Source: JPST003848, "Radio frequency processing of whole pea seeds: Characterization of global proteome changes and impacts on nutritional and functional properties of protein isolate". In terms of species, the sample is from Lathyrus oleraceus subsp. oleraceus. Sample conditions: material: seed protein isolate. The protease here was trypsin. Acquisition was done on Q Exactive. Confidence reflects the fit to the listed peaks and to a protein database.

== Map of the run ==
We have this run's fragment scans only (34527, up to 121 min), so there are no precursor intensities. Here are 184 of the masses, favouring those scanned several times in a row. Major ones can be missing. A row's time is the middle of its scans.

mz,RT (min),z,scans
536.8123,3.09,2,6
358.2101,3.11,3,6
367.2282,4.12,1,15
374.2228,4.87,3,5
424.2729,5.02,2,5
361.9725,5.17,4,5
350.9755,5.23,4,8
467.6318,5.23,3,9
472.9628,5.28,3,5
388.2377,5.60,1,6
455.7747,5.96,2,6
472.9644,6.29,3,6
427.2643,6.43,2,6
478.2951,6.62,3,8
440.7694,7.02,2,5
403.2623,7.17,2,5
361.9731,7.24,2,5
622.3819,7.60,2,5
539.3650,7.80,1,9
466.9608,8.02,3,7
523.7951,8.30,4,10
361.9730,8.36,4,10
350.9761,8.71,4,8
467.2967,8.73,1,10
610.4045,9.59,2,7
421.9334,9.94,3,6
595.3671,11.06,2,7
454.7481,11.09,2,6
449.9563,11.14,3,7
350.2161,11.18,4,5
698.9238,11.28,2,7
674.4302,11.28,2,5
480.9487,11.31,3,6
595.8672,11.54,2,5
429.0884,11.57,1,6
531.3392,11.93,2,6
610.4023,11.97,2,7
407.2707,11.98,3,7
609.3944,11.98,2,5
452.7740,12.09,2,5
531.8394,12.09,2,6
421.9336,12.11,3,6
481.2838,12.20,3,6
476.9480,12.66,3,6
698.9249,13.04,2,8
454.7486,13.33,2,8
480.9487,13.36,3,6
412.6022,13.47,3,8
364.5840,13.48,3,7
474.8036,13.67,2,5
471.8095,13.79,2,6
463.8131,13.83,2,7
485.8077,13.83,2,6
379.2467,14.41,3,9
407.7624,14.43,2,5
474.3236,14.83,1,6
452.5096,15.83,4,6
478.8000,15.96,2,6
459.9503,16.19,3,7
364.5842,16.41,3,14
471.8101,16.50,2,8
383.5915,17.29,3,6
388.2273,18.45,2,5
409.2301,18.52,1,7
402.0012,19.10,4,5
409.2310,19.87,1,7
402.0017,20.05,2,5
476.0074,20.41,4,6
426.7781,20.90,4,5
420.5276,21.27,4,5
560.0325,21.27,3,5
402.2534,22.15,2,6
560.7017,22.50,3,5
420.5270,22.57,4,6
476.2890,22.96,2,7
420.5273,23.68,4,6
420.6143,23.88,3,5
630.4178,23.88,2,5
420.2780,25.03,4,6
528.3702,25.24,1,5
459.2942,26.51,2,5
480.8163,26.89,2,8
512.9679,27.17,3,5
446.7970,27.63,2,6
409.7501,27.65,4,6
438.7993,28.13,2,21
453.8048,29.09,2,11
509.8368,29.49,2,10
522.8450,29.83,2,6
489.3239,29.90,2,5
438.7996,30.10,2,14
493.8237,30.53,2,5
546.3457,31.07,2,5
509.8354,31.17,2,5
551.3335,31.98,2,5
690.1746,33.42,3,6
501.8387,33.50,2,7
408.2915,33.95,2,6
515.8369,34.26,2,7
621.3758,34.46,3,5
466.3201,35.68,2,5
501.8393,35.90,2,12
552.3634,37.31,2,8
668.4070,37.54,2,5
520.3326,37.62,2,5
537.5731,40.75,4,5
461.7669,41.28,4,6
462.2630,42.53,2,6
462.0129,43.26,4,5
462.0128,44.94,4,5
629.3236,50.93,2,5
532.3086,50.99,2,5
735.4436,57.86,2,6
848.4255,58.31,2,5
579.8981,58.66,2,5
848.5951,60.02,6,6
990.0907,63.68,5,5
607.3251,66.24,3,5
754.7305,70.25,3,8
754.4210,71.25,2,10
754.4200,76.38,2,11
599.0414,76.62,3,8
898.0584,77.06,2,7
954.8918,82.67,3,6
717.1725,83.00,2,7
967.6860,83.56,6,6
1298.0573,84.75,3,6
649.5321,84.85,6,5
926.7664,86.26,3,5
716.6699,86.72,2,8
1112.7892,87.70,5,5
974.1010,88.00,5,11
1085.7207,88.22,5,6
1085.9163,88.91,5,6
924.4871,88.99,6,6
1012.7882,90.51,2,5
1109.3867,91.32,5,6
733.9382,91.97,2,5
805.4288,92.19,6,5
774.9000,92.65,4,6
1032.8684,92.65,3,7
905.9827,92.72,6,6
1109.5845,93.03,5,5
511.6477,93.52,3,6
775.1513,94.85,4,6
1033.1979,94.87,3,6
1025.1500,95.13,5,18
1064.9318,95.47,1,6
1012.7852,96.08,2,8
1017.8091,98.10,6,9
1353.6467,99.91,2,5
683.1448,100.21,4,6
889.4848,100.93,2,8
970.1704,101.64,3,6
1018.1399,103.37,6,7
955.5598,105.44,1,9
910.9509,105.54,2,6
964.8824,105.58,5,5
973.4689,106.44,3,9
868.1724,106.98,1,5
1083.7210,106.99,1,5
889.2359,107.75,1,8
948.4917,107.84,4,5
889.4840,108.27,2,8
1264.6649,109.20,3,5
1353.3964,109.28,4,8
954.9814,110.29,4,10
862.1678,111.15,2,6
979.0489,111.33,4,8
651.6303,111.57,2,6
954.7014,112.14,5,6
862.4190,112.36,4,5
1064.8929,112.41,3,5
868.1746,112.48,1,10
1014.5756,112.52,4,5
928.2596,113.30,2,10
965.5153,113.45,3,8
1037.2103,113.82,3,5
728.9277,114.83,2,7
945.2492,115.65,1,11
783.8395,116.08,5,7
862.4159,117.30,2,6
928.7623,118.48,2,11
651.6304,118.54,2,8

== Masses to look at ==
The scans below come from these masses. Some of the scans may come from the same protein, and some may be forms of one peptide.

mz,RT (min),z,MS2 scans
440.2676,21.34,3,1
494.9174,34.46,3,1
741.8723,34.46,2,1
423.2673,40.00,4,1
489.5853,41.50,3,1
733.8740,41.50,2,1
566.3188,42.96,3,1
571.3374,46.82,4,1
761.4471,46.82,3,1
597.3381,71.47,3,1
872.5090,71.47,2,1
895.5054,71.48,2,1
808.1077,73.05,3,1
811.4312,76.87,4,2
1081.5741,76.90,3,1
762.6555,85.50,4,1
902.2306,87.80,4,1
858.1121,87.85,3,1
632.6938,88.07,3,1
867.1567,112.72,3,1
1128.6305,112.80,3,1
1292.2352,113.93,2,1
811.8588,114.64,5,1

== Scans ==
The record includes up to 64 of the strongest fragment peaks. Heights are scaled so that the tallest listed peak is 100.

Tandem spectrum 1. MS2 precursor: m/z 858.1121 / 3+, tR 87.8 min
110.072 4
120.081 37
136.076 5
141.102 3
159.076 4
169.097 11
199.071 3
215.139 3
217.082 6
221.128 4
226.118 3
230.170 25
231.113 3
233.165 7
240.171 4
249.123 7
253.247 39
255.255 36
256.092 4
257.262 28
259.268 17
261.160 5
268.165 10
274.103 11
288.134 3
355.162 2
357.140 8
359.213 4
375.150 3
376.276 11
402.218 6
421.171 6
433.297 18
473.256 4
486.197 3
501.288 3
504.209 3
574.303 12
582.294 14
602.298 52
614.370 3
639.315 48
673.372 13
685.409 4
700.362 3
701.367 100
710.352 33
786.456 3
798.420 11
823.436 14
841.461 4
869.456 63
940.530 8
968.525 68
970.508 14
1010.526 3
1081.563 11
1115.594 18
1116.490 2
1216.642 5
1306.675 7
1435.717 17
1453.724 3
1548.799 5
Hits:
1. [+229.1629]-ENEVPAVFTGDTLFIAGC[+45.9877]GK[+229.1629]	90%
Protein: hydroxyacylglutathione hydrolase (KIW84_021973, A0A9D5B4P6)
Fragment matches: b4 = 701.367, b7 = 968.525, b6 = 869.456, b3 = 602.298, y4 = 639.315, immonium F = 120.081, y5 = 710.352, whole tag = 230.170, y2 = 433.297, b8 = 1115.594, y7 = 970.508, y6 = 823.436, y3 = 582.294, a4 = 673.372, a3 = 574.303, int TGD = 274.103, b5 = 798.420, int PA = 169.097, y1 = 376.276, int VPA = 268.165, a7 = 940.530, int LF-CO = 233.165, int FT = 249.123, int FTGD = 421.171, int DT = 217.082, b9 = 1216.642, int LF = 261.160, a6 = 841.461, b1 = 359.213, int TGD-H2O = 256.092, int FT-CO = 221.128, b2 = 473.256, int TG = 159.076, int TL = 215.139, int FT-H2O = 231.113, int TGDT = 375.150, int PA-CO = 141.102, int DT-H2O = 199.071

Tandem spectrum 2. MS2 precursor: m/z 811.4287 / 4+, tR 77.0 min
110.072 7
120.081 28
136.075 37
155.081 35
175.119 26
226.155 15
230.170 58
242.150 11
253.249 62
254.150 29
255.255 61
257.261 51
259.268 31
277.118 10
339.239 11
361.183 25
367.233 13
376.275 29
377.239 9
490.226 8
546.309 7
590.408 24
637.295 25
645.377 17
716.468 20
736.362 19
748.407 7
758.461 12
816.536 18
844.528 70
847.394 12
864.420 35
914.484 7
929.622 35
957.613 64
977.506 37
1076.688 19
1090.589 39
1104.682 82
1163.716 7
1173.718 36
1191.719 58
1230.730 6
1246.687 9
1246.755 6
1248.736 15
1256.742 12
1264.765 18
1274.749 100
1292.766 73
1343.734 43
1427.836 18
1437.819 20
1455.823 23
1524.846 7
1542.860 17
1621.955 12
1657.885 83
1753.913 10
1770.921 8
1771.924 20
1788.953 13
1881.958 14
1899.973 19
Hits:
1. [TMT6plex]-K[TMT6plex]EQIFSTYSDNQPGVLIQVFEGER	90%
Protein: Heat shock protein hsp70 (hsp70, Q40980)
Fragment matches: b7-H2O = 1274.749, b10 = 1657.885, b5 = 1104.682, b7 = 1292.766, b3 = 844.528, b4 = 957.613, b6 = 1191.719, whole tag = 230.170, y12 = 1343.734, y9 = 1090.589, immonium Y = 136.075, y8 = 977.506, int PG = 155.081, y7 = 864.420, a4 = 929.622, int PGV = 254.150, immonium F = 120.081, y1 = 175.119, y3 = 361.183, y5 = 637.295, b8 = 1455.823, b11 = 1771.924, b8-H2O = 1437.819, b2 = 716.468, y6 = 736.362, a5 = 1076.688, b12 = 1899.973, a8 = 1427.836, a7 = 1264.765, a3 = 816.536, b9 = 1542.860, int PGVL = 367.233, y7-NH3 = 847.394, int QI = 242.150, b11-H2O = 1753.913, int FE = 277.118, y11 = 1246.687, y4 = 490.226, b9-H2O = 1524.846, a6 = 1163.716

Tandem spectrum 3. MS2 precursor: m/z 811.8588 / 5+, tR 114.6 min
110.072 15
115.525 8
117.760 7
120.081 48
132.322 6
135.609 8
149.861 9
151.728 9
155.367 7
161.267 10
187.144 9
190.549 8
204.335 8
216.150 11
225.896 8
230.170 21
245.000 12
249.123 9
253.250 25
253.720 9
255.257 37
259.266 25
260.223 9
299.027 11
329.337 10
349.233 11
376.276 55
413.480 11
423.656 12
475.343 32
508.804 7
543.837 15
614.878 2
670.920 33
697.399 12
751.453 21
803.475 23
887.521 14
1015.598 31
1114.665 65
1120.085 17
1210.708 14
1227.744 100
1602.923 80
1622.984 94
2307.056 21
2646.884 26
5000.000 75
Hits:
1. [TMT6plex]-K[TMT6plex]GEQNVLIFDLGGGTFDVSLLTIEEGIFEVK[TMT6plex]	90%
Protein: Heat shock protein hsp70 (hsp70, Q40980)
Fragment matches: b7 = 1227.744, b10 = 1602.923, b6 = 1114.665, y1 = 376.276, immonium F = 120.081, b8 2+ = 670.920, y2 = 475.343, b5 = 1015.598, whole tag = 230.170, y4 = 751.453, b7-NH3 = 1210.708, y10 2+ = 697.399, int TF = 249.123

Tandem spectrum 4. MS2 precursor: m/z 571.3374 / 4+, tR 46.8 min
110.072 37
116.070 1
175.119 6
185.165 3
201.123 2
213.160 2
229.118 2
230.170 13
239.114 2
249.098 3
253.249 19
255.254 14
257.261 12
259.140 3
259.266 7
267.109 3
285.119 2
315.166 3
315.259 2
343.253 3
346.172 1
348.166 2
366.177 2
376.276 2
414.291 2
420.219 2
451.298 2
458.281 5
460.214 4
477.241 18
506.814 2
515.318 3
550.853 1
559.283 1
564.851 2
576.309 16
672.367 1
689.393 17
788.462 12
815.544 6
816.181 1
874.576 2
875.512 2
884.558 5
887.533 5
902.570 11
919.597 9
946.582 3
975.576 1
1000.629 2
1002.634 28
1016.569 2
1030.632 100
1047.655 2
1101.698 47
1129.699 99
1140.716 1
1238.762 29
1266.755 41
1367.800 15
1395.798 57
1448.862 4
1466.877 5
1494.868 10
Hits:
1. [TMT6plex]-IDK[TMT6plex]SQVHEVVLVGGSTR	99%
Protein: Heat shock protein hsp70 (hsp70, Q40980)
Fragment matches: b5 = 1030.632, b6 = 1129.699, b8 = 1395.798, a6 = 1101.698, b7 = 1266.755, immonium H = 110.072, a7 = 1238.762, a5 = 1002.634, y5 = 477.241, y7 = 689.393, y6 = 576.309, a8 = 1367.800, whole tag = 230.170, y8 = 788.462, b4 = 902.570, b9 = 1494.868, y1 = 175.119, b3 = 815.544, y9 = 887.533, b4-H2O = 884.558, b2 = 458.281, a9 = 1466.877, y5-NH3 = 460.214, int HE = 267.109, int VL-CO = 185.165, int SQV = 315.166, y2-NH3 = 259.140, b1 = 343.253, int HE-H2O = 249.098, a4 = 874.576, b5-H2O 2+ = 506.814, y10 = 1016.569, int VL = 213.160, int EV = 229.118, int HE-CO = 239.114, y4 = 420.219, int EV-CO = 201.123, int VHE = 366.177, a1 = 315.259, int VHE-H2O = 348.166, y6-NH3 = 559.283, y3-NH3 = 346.172, y7-NH3 = 672.367

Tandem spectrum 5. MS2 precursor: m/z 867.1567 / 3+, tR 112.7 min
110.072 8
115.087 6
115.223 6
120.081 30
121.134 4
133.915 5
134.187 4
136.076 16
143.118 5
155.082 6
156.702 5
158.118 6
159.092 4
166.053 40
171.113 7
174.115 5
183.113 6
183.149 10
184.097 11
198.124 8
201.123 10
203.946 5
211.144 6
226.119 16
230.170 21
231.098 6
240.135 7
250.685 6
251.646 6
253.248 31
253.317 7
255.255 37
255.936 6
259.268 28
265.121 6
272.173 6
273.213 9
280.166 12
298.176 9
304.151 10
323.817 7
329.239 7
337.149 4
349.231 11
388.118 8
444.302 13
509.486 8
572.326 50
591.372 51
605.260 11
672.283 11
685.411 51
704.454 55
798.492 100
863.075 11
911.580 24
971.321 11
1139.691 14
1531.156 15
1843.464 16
Hits:
1. [TMT6plex]-VQDLLLLDVTPLSLGLETAGGVM[Oxidation]	90%
Protein: Heat shock protein hsp70 (hsp70, Q40980)
Fragment matches: b5 = 798.492, b4 = 685.411, b3 = 572.326, y1 = 166.053, b6 = 911.580, whole tag = 230.170, b8 = 1139.691, int VTP-H2O = 280.166, y2-CH4SO = 201.123, int VTP = 298.176, b1 = 329.239, y2 = 265.121

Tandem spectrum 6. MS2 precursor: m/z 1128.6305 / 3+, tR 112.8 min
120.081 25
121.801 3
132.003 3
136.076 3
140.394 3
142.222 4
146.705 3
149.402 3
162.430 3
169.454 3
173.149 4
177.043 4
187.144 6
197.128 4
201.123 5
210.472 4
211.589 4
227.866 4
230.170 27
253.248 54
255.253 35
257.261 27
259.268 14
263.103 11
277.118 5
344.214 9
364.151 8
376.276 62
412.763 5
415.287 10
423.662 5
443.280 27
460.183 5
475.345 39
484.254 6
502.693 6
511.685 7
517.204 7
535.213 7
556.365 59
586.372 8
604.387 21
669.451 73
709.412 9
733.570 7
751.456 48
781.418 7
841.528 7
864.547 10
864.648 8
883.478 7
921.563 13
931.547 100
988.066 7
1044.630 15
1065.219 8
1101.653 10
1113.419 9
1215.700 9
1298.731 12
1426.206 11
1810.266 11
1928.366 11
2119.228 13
Compared with scan 3, this peptide measures about 671.39 Da lighter. Recurring here: that scan's y1, y2 and y4. Shifted by that mass: that scan's b5 to 344.214 (b1 here), b6 to 443.280 (b2 here), b7 to 556.365 (b3 here), b10 to 931.547 (b6 here).
Hits:
1. [TMT6plex]-NVLIFDLGGGTFDVSLLTIEEGIFEVK[TMT6plex]	99%
Protein: Heat shock protein hsp70 (hsp70, Q40980)
Fragment matches: b6 = 931.547, b4 = 669.451, y1 = 376.276, b3 = 556.365, y4 = 751.456, y2 = 475.345, whole tag = 230.170, b2 = 443.280, immonium F = 120.081, y3 = 604.387, b7 = 1044.630, y6 = 921.563, b11-H2O = 1298.731, int FD = 263.103, y5 = 864.547, a2 = 415.287, b8 = 1101.653, b1 = 344.214, b10 = 1215.700, y3-H2O = 586.372, int TFD = 364.151, int SL = 201.123, int FE = 277.118

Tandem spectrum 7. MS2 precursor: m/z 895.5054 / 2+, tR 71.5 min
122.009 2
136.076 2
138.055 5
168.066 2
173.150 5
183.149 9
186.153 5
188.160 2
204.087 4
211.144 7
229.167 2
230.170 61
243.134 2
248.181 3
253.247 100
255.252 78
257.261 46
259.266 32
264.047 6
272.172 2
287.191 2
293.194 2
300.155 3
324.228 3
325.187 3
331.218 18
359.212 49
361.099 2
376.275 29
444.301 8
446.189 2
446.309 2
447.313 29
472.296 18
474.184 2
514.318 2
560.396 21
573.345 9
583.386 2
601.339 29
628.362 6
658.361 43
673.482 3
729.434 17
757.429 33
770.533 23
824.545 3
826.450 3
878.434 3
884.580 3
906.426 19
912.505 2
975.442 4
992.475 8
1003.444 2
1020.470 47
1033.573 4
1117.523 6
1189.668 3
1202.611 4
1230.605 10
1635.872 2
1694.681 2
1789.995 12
Hits:
1. [+229.1629]-ELEGVC[+45.9877]NPIIAK[+229.1629]	90%
Protein: Heat shock protein hsp70 (hsp70, Q40980)
Fragment matches: whole tag = 230.170, b1 = 359.212, b7 = 1020.470, b4 = 658.361, b5 = 757.429, y1 = 376.275, y2 = 447.313, b3 = 601.339, y5 = 770.533, y3 = 560.396, b6 = 906.426, b2 = 472.296, a1 = 331.218, a5 = 729.434, precursor = 1789.995, b9 = 1230.605, a3 = 573.345, int PI-CO = 183.149, a2 = 444.301, a7 = 992.475, int PI = 211.144, b8 = 1117.523, int C[+45.9877]N = 264.047, a9 = 1202.611, y7 = 1033.573, y9 = 1189.668, int LEG = 300.155, y4 = 673.482, int NPI = 325.187, a6 = 878.434, y6 = 884.580, int PII = 324.228, int LE = 243.134, int C[+45.9877]NP = 361.099, int C[+45.9877]NPI = 474.184, b7-NH3 = 1003.444

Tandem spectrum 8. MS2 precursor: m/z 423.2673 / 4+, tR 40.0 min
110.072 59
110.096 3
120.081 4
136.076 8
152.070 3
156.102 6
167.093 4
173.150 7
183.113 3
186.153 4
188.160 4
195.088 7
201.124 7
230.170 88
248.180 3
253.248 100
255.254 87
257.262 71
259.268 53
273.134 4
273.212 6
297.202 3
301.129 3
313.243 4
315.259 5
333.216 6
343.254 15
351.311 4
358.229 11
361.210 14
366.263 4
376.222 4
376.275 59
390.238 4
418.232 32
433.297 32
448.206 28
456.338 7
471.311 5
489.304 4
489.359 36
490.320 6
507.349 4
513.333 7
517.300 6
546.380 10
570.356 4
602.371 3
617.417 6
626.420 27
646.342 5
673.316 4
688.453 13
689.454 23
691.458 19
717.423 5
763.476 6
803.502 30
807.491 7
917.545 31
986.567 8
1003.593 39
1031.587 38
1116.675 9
Hits:
1. [TMT6plex]-TK[TMT6plex]DNNLLGK[TMT6plex]	99%
Protein: Heat shock protein hsp70 (hsp70, Q40980)
Fragment matches: whole tag = 230.170, y1 = 376.275, a5 = 1003.593, b5 = 1031.587, y2 = 433.297, b4 = 917.545, b3 = 803.502, y3 = 546.380

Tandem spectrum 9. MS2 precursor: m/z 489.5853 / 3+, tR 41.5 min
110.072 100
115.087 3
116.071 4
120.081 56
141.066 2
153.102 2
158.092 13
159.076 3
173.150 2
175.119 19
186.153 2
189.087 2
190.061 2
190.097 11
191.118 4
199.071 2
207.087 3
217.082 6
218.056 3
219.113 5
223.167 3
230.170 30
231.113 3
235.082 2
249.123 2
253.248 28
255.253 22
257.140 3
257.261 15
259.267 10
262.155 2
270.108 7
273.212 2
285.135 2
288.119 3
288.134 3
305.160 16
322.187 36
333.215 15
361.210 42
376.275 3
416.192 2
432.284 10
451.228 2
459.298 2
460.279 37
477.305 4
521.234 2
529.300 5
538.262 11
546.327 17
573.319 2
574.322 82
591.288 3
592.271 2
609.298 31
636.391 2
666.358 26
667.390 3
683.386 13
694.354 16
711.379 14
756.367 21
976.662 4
Hits:
1. [TMT6plex]-MVNHFASEFR	99%
Protein: Heat shock protein hsp70 (hsp70, Q40980)
Fragment matches: immonium H = 110.072, b3 = 574.322, immonium F = 120.081, b1 = 361.210, b2 = 460.279, y2 = 322.187, y5 = 609.298, whole tag = 230.170, y6 = 756.367, y1 = 175.119, a3 = 546.327, y2-NH3 = 305.160, b4-NH3 = 694.354, a1 = 333.215, b4 = 711.379, a4 = 683.386, y1-NH3 = 158.092, y4 = 538.262, a2 = 432.284, int ASE-H2O = 270.108, int SE = 217.082, int FA = 219.113, int FA-CO = 191.118, int ASE = 288.119, int HF-CO = 257.140, y5-H2O = 591.288, int AS = 159.076, y4-NH3 = 521.234, int AS-H2O = 141.066, int HF = 285.135, int SE-H2O = 199.071, y3 = 451.228, int SE-CO = 189.087, y5-NH3 = 592.271

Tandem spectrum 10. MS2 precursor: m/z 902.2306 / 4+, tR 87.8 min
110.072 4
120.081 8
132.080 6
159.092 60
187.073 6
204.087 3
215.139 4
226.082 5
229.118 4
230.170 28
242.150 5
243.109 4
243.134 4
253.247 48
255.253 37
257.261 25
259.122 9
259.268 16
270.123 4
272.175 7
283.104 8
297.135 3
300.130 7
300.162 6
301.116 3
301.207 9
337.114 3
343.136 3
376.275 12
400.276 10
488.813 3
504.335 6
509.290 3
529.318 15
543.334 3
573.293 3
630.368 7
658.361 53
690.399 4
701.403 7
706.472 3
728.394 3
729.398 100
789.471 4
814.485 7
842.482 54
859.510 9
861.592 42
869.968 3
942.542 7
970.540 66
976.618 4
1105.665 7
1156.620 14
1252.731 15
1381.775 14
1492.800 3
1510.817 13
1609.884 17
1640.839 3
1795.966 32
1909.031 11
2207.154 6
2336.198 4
Hits:
1. [TMT6plex]-AVEEAIQWLEGNQLGEVEEFEDK[TMT6plex]QK[TMT6plex]	99%
Protein: Heat shock protein hsp70 (hsp70, Q40980)
Fragment matches: b5 = 729.398, b7 = 970.540, immonium W = 159.092, b6 = 842.482, b4 = 658.361, y3 = 861.592, whole tag = 230.170, y9 = 1609.884, b3 = 529.318, y6 = 1252.731, y7 = 1381.775, b8 = 1156.620, y8 = 1510.817, y1 = 376.275, y12 = 1909.031, b2 = 400.276, b1 = 301.207, int EGN-H2O = 283.104, immonium F = 120.081, a6 = 814.485, int GNQ = 300.130, a4 = 630.368, a7 = 942.542, y5 = 1105.665, a5 = 701.403, int EG = 187.073, y2 = 504.335, int IQ = 242.150, int LE = 243.134, int NQ = 243.109, y4 = 976.618, int LE-CO = 215.139, int VE = 229.118, y4 2+ = 488.813, y8-H2O = 1492.800, y10 2+ = 869.968, int EGN = 301.116

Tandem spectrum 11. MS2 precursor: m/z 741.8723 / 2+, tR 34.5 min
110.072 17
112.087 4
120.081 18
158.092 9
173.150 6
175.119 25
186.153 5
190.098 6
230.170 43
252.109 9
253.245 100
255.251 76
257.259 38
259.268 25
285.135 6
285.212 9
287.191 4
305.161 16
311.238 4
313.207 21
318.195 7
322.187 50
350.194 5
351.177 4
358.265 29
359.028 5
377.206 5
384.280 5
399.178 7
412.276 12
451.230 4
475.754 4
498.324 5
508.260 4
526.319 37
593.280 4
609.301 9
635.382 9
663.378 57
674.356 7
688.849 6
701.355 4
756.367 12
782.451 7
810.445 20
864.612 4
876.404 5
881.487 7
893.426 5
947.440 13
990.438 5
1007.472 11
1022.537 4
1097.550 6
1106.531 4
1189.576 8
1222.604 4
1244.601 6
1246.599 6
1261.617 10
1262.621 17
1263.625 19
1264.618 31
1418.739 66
Relative to scan 9, the neutral mass is about 16.00 Da heavier. Shared peaks include scan 9's y1, y2, y3, y5 and y6. Shifted by that mass: that scan's b1 to 377.206.
Hits:
1. [TMT6plex]-M[Oxidation]VNHFASEFR	99%
Protein: Heat shock protein hsp70 (hsp70, Q40980)
Fragment matches: b4-CH4SO = 663.378, y2 = 322.187, whole tag = 230.170, b3-CH4SO = 526.319, y1 = 175.119, b5-CH4SO = 810.445, immonium F = 120.081, immonium H = 110.072, y2-NH3 = 305.161, y6 = 756.367, b2-CH4SO = 412.276, y8 = 1007.472, y5 = 609.301, y1-NH3 = 158.092, b6-CH4SO = 881.487, b8-CH4SO = 1097.550, y8-NH3 = 990.438, b1 = 377.206, y7-NH3 = 876.404, y7 = 893.426, y9 = 1106.531, immonium R-NH3 = 112.087, y3 = 451.230

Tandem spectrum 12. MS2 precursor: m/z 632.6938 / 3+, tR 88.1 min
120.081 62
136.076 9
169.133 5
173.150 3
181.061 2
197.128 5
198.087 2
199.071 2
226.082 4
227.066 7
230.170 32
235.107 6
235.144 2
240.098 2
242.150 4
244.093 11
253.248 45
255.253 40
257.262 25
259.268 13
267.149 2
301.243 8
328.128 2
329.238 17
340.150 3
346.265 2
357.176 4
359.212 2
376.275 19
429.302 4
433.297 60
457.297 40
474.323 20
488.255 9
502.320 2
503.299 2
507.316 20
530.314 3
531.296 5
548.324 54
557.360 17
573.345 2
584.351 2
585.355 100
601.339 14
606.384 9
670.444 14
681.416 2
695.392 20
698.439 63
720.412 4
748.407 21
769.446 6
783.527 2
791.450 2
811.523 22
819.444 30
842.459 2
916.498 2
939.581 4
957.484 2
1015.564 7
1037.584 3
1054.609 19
Hits:
1. [TMT6plex]-VQQLLQDFFN[Deamidated]GK[TMT6plex]	99%
Protein: Heat shock protein hsp70 (hsp70, Q40980)
Fragment matches: b3 = 585.355, b4 = 698.439, immonium F = 120.081, y2 = 433.297, y3 = 548.324, b2 = 457.297, whole tag = 230.170, b5 = 811.523, y4 = 695.392, b7 = 1054.609, y1 = 376.275, b1 = 329.238, a3 = 557.360, a4 = 670.444, int QD = 244.093, a1 = 301.243, y3-NH3 = 531.296, a2 = 429.302, int LQD = 357.176, b6 = 939.581, int QL = 242.150, y3-H2O = 530.314, b7-NH3 = 1037.584, y5 = 842.459, a5 = 783.527, b4-NH3 = 681.416, y6 = 957.484

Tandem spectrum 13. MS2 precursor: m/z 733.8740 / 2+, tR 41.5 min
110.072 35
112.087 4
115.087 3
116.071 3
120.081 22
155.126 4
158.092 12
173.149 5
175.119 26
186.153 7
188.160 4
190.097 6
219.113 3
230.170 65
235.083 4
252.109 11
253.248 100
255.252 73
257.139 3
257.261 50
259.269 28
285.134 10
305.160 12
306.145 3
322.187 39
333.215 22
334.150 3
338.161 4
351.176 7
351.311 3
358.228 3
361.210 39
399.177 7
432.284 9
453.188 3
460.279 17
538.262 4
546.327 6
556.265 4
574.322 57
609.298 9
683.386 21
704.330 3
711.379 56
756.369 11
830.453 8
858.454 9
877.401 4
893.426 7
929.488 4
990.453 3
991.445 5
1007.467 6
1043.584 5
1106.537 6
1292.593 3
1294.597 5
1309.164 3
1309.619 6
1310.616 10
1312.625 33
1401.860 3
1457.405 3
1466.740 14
Same neutral mass as scan 9, in a different charge state and at about the same time. Shared peaks include that scan's b2, b3, b4, y1, y2, y4, y5 and y6.
Hits:
1. [TMT6plex]-MVNHFASEFR	99%
Protein: Heat shock protein hsp70 (hsp70, Q40980)
Fragment matches: whole tag = 230.170, b3 = 574.322, b4 = 711.379, b1 = 361.210, y2 = 322.187, immonium H = 110.072, y1 = 175.119, a1 = 333.215, immonium F = 120.081, a4 = 683.386, b2 = 460.279, precursor = 1466.740, y2-NH3 = 305.160, y1-NH3 = 158.092, int NH = 252.109, y6 = 756.369, int HF = 285.134, a2 = 432.284, b5 = 858.454, y5 = 609.298, a5 = 830.453, int NHF = 399.177, y7 = 893.426, int VNH = 351.176, a3 = 546.327, y9 = 1106.537, y8 = 1007.467, b6 = 929.488, y4 = 538.262, immonium R-NH3 = 112.087, int HF-CO = 257.139, int FA = 219.113, int FAS = 306.145

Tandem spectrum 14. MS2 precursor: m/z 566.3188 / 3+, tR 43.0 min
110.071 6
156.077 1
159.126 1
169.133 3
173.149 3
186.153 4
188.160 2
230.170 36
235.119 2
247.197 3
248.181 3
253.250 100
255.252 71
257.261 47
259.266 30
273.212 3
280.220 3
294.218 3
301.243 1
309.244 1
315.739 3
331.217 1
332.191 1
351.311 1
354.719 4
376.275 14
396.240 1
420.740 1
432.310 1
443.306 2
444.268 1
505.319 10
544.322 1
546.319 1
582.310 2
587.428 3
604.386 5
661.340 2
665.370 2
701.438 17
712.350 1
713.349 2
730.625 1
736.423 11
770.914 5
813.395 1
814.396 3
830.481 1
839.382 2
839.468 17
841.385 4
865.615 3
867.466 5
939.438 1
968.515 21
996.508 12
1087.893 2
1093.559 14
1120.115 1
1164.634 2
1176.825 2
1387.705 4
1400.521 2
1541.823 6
Hits:
1. [+229.1629]-K[+229.1629]C[+45.9877]MEPVEK[+229.1629]	90%
Protein: Heat shock protein hsp70 (hsp70, Q40980)
Fragment matches: whole tag = 230.170, a4 = 968.515, y4 = 701.438, a3 = 839.468, b5 = 1093.559, y1 = 376.275, b4 = 996.508, b2 = 736.423, y2 = 505.319, y3 = 604.386, b3 = 867.466, b1 2+ = 294.218, b1 = 587.428, b7 2+ = 661.340, y5 = 830.481

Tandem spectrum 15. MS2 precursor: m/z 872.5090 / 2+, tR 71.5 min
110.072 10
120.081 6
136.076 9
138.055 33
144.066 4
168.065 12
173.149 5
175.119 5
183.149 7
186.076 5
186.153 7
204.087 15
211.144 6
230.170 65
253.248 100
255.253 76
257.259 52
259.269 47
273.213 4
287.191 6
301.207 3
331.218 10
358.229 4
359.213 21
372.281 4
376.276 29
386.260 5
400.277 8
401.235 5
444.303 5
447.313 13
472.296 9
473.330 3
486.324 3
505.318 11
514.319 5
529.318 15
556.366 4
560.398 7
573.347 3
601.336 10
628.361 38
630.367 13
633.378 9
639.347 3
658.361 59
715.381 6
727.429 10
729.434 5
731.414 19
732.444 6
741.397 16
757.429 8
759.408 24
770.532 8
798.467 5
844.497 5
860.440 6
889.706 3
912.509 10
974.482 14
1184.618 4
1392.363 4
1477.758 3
Compared with scan 7, this peptide measures about 45.99 Da lighter. Shared peaks include scan 7's b2, b3, b4, b5, y1, y2, y3 and y5. Shifted by that mass: scan 7's b6 to 860.440, b7 to 974.482, b9 to 1184.618.
Hits:
1. [+229.1629]-ELEGVCNPIIAK[+229.1629]	90%
Protein: Heat shock protein hsp70 (hsp70, Q40980)
Fragment matches: whole tag = 230.170, b4 = 658.361, y1 = 376.276, b1 = 359.213, b7 = 974.482, y2 = 447.313, a4 = 630.367, a1 = 331.218, b3 = 601.336, b2 = 472.296, y5 = 770.532, b5 = 757.429, y3 = 560.398, b6 = 860.440, a5 = 729.434, a2 = 444.303, b9 = 1184.618, a3 = 573.347

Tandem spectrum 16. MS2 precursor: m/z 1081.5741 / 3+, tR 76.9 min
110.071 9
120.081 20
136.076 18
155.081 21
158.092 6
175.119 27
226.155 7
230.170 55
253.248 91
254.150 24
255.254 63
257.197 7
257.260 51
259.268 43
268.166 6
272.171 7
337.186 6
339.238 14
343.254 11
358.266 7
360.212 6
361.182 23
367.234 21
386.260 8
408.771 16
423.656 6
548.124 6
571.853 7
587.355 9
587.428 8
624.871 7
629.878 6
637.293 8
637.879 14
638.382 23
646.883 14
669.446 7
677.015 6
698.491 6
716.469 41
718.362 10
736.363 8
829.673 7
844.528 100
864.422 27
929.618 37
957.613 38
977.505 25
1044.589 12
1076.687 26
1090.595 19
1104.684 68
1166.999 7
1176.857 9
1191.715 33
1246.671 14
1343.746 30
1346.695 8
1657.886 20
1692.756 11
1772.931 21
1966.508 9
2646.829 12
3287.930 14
Same neutral mass as scan 2, at another charge and at about the same time. Recurring here: that scan's y1, y3, y5, y6, y7, y8, y9 and y11.
Hits:
1. [TMT6plex]-K[TMT6plex]EQIFSTYSDNQPGVLIQVFEGER	99%
Protein: Heat shock protein hsp70 (hsp70, Q40980)
Fragment matches: b3 = 844.528, b5 = 1104.684, whole tag = 230.170, b2 = 716.469, b4 = 957.613, a4 = 929.618, b6 = 1191.715, y7 = 864.422, y1 = 175.119, a5 = 1076.687, y8 = 977.505, int PGV = 254.150, y3 = 361.182, int PG = 155.081, int PGVL = 367.234, immonium F = 120.081, b10 = 1657.886, y9 = 1090.595, immonium Y = 136.076, b7 2+ = 646.883, y11 = 1246.671, b7-H2O 2+ = 637.879, b6-H2O 2+ = 587.355, b1 = 587.428, y5 = 637.293, y6 = 736.363, y1-NH3 = 158.092

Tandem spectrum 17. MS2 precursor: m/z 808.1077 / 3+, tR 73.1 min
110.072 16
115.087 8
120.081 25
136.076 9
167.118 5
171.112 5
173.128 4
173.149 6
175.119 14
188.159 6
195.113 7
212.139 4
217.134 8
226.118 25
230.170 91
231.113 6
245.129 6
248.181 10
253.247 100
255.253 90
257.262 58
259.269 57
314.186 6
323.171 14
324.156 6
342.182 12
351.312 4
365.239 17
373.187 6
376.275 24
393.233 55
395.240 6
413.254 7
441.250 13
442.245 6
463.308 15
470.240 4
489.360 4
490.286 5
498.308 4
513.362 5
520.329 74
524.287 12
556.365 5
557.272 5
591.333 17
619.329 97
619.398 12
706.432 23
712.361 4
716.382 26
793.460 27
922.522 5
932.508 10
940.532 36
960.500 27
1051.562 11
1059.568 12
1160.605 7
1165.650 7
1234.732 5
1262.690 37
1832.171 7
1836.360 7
Hits:
1. [TMT6plex]-YPEPPFVTPPQFSSVGSK[TMT6plex]	99%
Protein: Glutathione S-transferase dhar2 (KIW84_066386, A0A9D5ADR7)
Fragment matches: b3 = 619.329, whole tag = 230.170, y3 = 520.329, b1 = 393.233, y10 = 1262.690, y7 = 940.532, y6 = 793.460, b6 = 960.500, b4 = 716.382, immonium F = 120.081, int PQ = 226.118, y1 = 376.275, y5 = 706.432, a3 = 591.333, a1 = 365.239, y2 = 463.308, int PPQ = 323.171, int PPFV = 441.250, y4 = 619.398, b7 = 1059.568, int PPF = 342.182, y8-NH3 = 1051.562, a6 = 932.508, immonium Y = 136.076, int PF-CO = 217.134, int PP = 195.113, y9 = 1165.650, int PEP = 324.156, int PQF = 373.187, int PF = 245.129, y7-H2O = 922.522, int PPQFS = 557.272, b2 = 490.286, int PP-CO = 167.118, int PPQF = 470.240

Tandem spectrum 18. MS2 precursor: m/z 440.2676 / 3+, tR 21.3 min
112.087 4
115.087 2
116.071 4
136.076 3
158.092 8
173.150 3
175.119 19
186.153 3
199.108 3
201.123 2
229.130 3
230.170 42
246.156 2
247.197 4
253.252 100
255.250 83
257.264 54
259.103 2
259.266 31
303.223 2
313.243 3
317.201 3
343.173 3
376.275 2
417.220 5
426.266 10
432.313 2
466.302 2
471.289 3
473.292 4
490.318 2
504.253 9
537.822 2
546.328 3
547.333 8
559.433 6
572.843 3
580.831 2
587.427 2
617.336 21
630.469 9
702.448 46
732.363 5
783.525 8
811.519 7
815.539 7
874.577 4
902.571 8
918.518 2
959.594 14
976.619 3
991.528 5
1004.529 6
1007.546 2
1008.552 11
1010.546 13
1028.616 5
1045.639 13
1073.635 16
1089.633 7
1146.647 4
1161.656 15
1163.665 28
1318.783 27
Hits:
1. [TMT6plex]-K[TMT6plex]DISGNAR	99%
Protein: Heat shock protein hsp70 (hsp70, Q40980)
Fragment matches: whole tag = 230.170, precursor = 1318.783, y6 = 617.336, y1 = 175.119, b6 = 1073.635, b5 = 959.594, a6 = 1045.639, y5 = 504.253, b4 = 902.571, y1-NH3 = 158.092, b3 = 815.539, a1 = 559.433, y7 = 732.363, y4 = 417.220, a4 = 874.577, immonium R-NH3 = 112.087, y3-NH3 = 343.173, b7 2+ = 572.843, y2-NH3 = 229.130, int SGN = 259.103, y2 = 246.156, b1 = 587.427

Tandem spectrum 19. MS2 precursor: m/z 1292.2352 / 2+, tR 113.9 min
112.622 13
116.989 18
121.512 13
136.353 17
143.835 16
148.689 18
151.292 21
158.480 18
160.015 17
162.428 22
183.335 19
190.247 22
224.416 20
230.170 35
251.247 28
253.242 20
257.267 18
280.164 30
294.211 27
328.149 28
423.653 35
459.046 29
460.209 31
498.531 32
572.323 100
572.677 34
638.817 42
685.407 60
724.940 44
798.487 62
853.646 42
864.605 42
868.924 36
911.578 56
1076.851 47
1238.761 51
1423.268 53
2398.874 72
Compared with scan 5, the neutral mass is about 15.99 Da lighter. Recurring here: scan 5's b3, b4, b5 and b6.
Hits:
1. [TMT6plex]-VQDLLLLDVTPLSLGLETAGGVM	60%
Protein: Heat shock protein hsp70 (hsp70, Q40980), if the peptide is right
Fragment matches: b3 = 572.323, b5 = 798.487, b4 = 685.407, b6 = 911.578, b9 = 1238.761, whole tag = 230.170

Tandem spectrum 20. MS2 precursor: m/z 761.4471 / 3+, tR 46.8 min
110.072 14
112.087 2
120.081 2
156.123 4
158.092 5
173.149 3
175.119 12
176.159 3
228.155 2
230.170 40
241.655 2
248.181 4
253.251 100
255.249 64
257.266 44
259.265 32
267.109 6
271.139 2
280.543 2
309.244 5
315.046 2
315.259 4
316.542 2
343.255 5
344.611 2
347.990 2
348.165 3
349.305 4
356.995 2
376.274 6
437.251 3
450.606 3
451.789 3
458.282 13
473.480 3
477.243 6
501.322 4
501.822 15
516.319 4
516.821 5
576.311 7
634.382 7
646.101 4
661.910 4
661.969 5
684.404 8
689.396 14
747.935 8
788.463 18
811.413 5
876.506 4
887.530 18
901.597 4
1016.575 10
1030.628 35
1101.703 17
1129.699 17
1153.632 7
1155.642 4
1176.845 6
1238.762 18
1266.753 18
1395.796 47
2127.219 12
The same neutral mass as scan 4, at another charge and at about the same time. Shared peaks include scan 4's b8, y1, y5, y6, y7, y8, y9 and y10.
Hits:
1. [TMT6plex]-IDK[TMT6plex]SQVHEVVLVGGSTR	99%
Protein: Heat shock protein hsp70 (hsp70, Q40980)
Fragment matches: b8 = 1395.796, whole tag = 230.170, b5 = 1030.628, y8 = 788.463, y9 = 887.530, b7 = 1266.753, a7 = 1238.762, a6 = 1101.703, b6 = 1129.699, immonium H = 110.072, y7 = 689.396, b2 = 458.282, y1 = 175.119, y10 = 1016.575, b9 2+ = 747.935, y6 = 576.311, y11 = 1153.632, y5 = 477.243, b1 = 343.255, y1-NH3 = 158.092, a1 = 315.259, b4 2+ = 451.789, immonium R-NH3 = 112.087

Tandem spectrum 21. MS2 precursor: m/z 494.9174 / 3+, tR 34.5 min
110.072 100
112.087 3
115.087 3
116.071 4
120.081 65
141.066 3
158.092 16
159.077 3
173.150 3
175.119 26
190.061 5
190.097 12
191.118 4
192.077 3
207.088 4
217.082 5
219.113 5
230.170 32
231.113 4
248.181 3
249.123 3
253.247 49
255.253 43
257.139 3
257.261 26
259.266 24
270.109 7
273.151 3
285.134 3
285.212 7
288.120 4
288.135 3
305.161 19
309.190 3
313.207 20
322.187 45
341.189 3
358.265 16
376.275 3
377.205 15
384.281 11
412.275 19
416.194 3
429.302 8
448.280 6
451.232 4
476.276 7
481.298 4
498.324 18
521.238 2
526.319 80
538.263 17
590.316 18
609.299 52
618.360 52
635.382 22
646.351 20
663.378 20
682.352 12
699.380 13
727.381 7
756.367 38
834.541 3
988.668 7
Same neutral mass as scan 11, at another charge and at about the same time. The peaks in common include that scan's b1, y1, y2, y3, y5 and y6.
Hits:
1. [TMT6plex]-M[Oxidation]VNHFASEFR	99%
Protein: Heat shock protein hsp70 (hsp70, Q40980)
Fragment matches: immonium H = 110.072, b3-CH4SO = 526.319, immonium F = 120.081, y5 = 609.299, y2 = 322.187, y6 = 756.367, whole tag = 230.170, y1 = 175.119, b4-CH4SO = 663.378, y2-NH3 = 305.161, b2-CH4SO = 412.275, b3 = 590.316, y4 = 538.263, y1-NH3 = 158.092, b1 = 377.205, a4 = 699.380, b2 = 476.276, int ASE-H2O = 270.109, b4 = 727.381, a2 = 448.280, int SE = 217.082, int FA = 219.113, y3 = 451.232, int FA-CO = 191.118, int ASE = 288.120, immonium R-NH3 = 112.087, int HF = 285.134, int HF-CO = 257.139, int AS = 159.077, int AS-H2O = 141.066, y4-NH3 = 521.238

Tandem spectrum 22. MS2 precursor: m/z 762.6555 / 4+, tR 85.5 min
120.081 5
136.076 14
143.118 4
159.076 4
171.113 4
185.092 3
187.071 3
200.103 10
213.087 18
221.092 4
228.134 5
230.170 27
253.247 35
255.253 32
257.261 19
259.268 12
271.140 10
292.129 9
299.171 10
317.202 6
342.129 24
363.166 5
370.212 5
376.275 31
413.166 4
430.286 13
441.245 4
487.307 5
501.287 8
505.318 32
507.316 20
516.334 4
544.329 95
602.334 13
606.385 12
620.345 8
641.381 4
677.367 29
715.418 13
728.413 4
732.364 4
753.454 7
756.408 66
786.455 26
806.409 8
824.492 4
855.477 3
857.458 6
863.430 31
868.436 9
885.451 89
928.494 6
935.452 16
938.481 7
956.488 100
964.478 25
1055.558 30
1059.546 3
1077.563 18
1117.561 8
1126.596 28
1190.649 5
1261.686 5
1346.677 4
Hits:
1. [TMT6plex]-SINPDEAVAYGAAVQAAILTGEGDEK[TMT6plex]	99%
Protein: Heat shock protein hsp70 (hsp70, Q40980)
Fragment matches: b7 = 956.488, b3 = 544.329, b6 = 885.451, b5 = 756.408, y2 = 505.318, y1 = 376.275, y6 = 863.430, b8 = 1055.558, y4 = 677.367, b9 = 1126.596, whole tag = 230.170, y7 = 964.478, int PDE = 342.129, int PD = 213.087, y8 = 1077.563, immonium Y = 136.076, b2 = 430.286, y3-H2O = 602.334, int AVQ = 299.171, int QA = 200.103, int QAA = 271.140, int AYG = 292.129, y3 = 620.345, y5 = 806.409, b7-H2O = 938.481, a6 = 857.458, a7 = 928.494, b1 = 317.202, y2-H2O = 487.307, y10 = 1261.686, int IN = 228.134, y9 = 1190.649, int AYGA = 363.166, b11 = 1346.677, int PDEA = 413.166, int AV = 171.113, a3 = 516.334, b4 = 641.381, a5 = 728.413, int AV-CO = 143.118, int YG = 221.092, int TG = 159.076, int PD-CO = 185.092, y8-H2O = 1059.546, int GE = 187.071

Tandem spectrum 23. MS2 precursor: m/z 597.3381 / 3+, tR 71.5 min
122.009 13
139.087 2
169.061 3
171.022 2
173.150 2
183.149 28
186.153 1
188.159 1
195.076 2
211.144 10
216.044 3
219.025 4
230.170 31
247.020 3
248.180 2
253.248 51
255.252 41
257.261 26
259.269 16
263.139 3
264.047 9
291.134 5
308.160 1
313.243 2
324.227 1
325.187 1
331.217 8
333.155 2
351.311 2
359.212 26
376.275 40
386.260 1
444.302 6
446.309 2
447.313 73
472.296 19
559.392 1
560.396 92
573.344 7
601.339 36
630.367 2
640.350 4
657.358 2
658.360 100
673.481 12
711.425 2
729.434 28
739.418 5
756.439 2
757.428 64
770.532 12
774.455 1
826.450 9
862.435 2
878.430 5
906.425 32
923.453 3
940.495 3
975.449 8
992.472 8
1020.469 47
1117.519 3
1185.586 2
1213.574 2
The same neutral mass as scan 7, at another charge and at about the same time. Shared peaks include that scan's b6, b7, b8, y1, y2, y3, y4 and y5.
Hits:
1. [+229.1629]-ELEGVC[+45.9877]NPIIAK[+229.1629]	90%
Protein: Heat shock protein hsp70 (hsp70, Q40980)
Fragment matches: b4 = 658.360, y3 = 560.396, y2 = 447.313, b5 = 757.428, b7 = 1020.469, y1 = 376.275, b3 = 601.339, b6 = 906.425, whole tag = 230.170, a5 = 729.434, int PI-CO = 183.149, b1 = 359.212, b2 = 472.296, y5 = 770.532, y4 = 673.481, int PI = 211.144, int C[+45.9877]N = 264.047, a7 = 992.472, a1 = 331.217, a3 = 573.344, a2 = 444.302, a6 = 878.430, b5-H2O = 739.418, b4-H2O = 640.350, b8 = 1117.519, a4 = 630.367, b9-NH3 = 1213.574, int NPI = 325.187, int PII = 324.227

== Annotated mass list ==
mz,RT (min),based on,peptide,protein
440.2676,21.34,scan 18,[TMT6plex]-K[TMT6plex]DISGNAR,hsp70
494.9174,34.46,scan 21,[TMT6plex]-M[Oxidation]VNHFASEFR,hsp70
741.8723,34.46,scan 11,[TMT6plex]-M[Oxidation]VNHFASEFR,hsp70
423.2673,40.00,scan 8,[TMT6plex]-TK[TMT6plex]DNNLLGK[TMT6plex],hsp70
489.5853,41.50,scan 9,[TMT6plex]-MVNHFASEFR,hsp70
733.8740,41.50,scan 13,[TMT6plex]-MVNHFASEFR,hsp70
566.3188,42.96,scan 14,[+229.1629]-K[+229.1629]C[+45.9877]MEPVEK[+229.1629],hsp70
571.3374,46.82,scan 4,[TMT6plex]-IDK[TMT6plex]SQVHEVVLVGGSTR,hsp70
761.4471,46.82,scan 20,[TMT6plex]-IDK[TMT6plex]SQVHEVVLVGGSTR,hsp70
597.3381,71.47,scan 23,[+229.1629]-ELEGVC[+45.9877]NPIIAK[+229.1629],hsp70
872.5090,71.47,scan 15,[+229.1629]-ELEGVCNPIIAK[+229.1629],hsp70
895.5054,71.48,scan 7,[+229.1629]-ELEGVC[+45.9877]NPIIAK[+229.1629],hsp70
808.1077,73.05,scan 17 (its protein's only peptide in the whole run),[TMT6plex]-YPEPPFVTPPQFSSVGSK[TMT6plex],Glutathione S-transferase dhar2 (A0A9D5ADR7) (rests on one peptide)
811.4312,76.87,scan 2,[TMT6plex]-K[TMT6plex]EQIFSTYSDNQPGVLIQVFEGER,hsp70
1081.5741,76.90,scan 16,[TMT6plex]-K[TMT6plex]EQIFSTYSDNQPGVLIQVFEGER,hsp70
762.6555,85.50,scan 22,[TMT6plex]-SINPDEAVAYGAAVQAAILTGEGDEK[TMT6plex],hsp70
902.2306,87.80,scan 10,[TMT6plex]-AVEEAIQWLEGNQLGEVEEFEDK[TMT6plex]QK[TMT6plex],hsp70
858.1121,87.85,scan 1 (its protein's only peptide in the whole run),[+229.1629]-ENEVPAVFTGDTLFIAGC[+45.9877]GK[+229.1629],hydroxyacylglutathione hydrolase (A0A9D5B4P6) (rests on one peptide)
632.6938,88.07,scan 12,[TMT6plex]-VQQLLQDFFN[Deamidated]GK[TMT6plex],hsp70
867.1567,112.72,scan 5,[TMT6plex]-VQDLLLLDVTPLSLGLETAGGVM[Oxidation],hsp70
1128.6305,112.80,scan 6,[TMT6plex]-NVLIFDLGGGTFDVSLLTIEEGIFEVK[TMT6plex],hsp70
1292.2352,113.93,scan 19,[TMT6plex]-VQDLLLLDVTPLSLGLETAGGVM (uncertain),"hsp70, if the peptide is right"
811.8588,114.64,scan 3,[TMT6plex]-K[TMT6plex]GEQNVLIFDLGGGTFDVSLLTIEEGIFEVK[TMT6plex],hsp70

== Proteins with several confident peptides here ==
- Scans 2, 3, 4, 5, 6, 7, 8, 9, 10, 11, 12, 13, 14, 15, 16, 18, 20, 21, 22 and 23: 13 peptides of Heat shock protein hsp70 (hsp70, Q40980). These scans cover residues 195-225, 242-251, 256-263, 317-324, 331-347, 351-362, 367-415, 429-452, 455-463 and 578-614 of its 648 residues. Scan 19 may belong here too.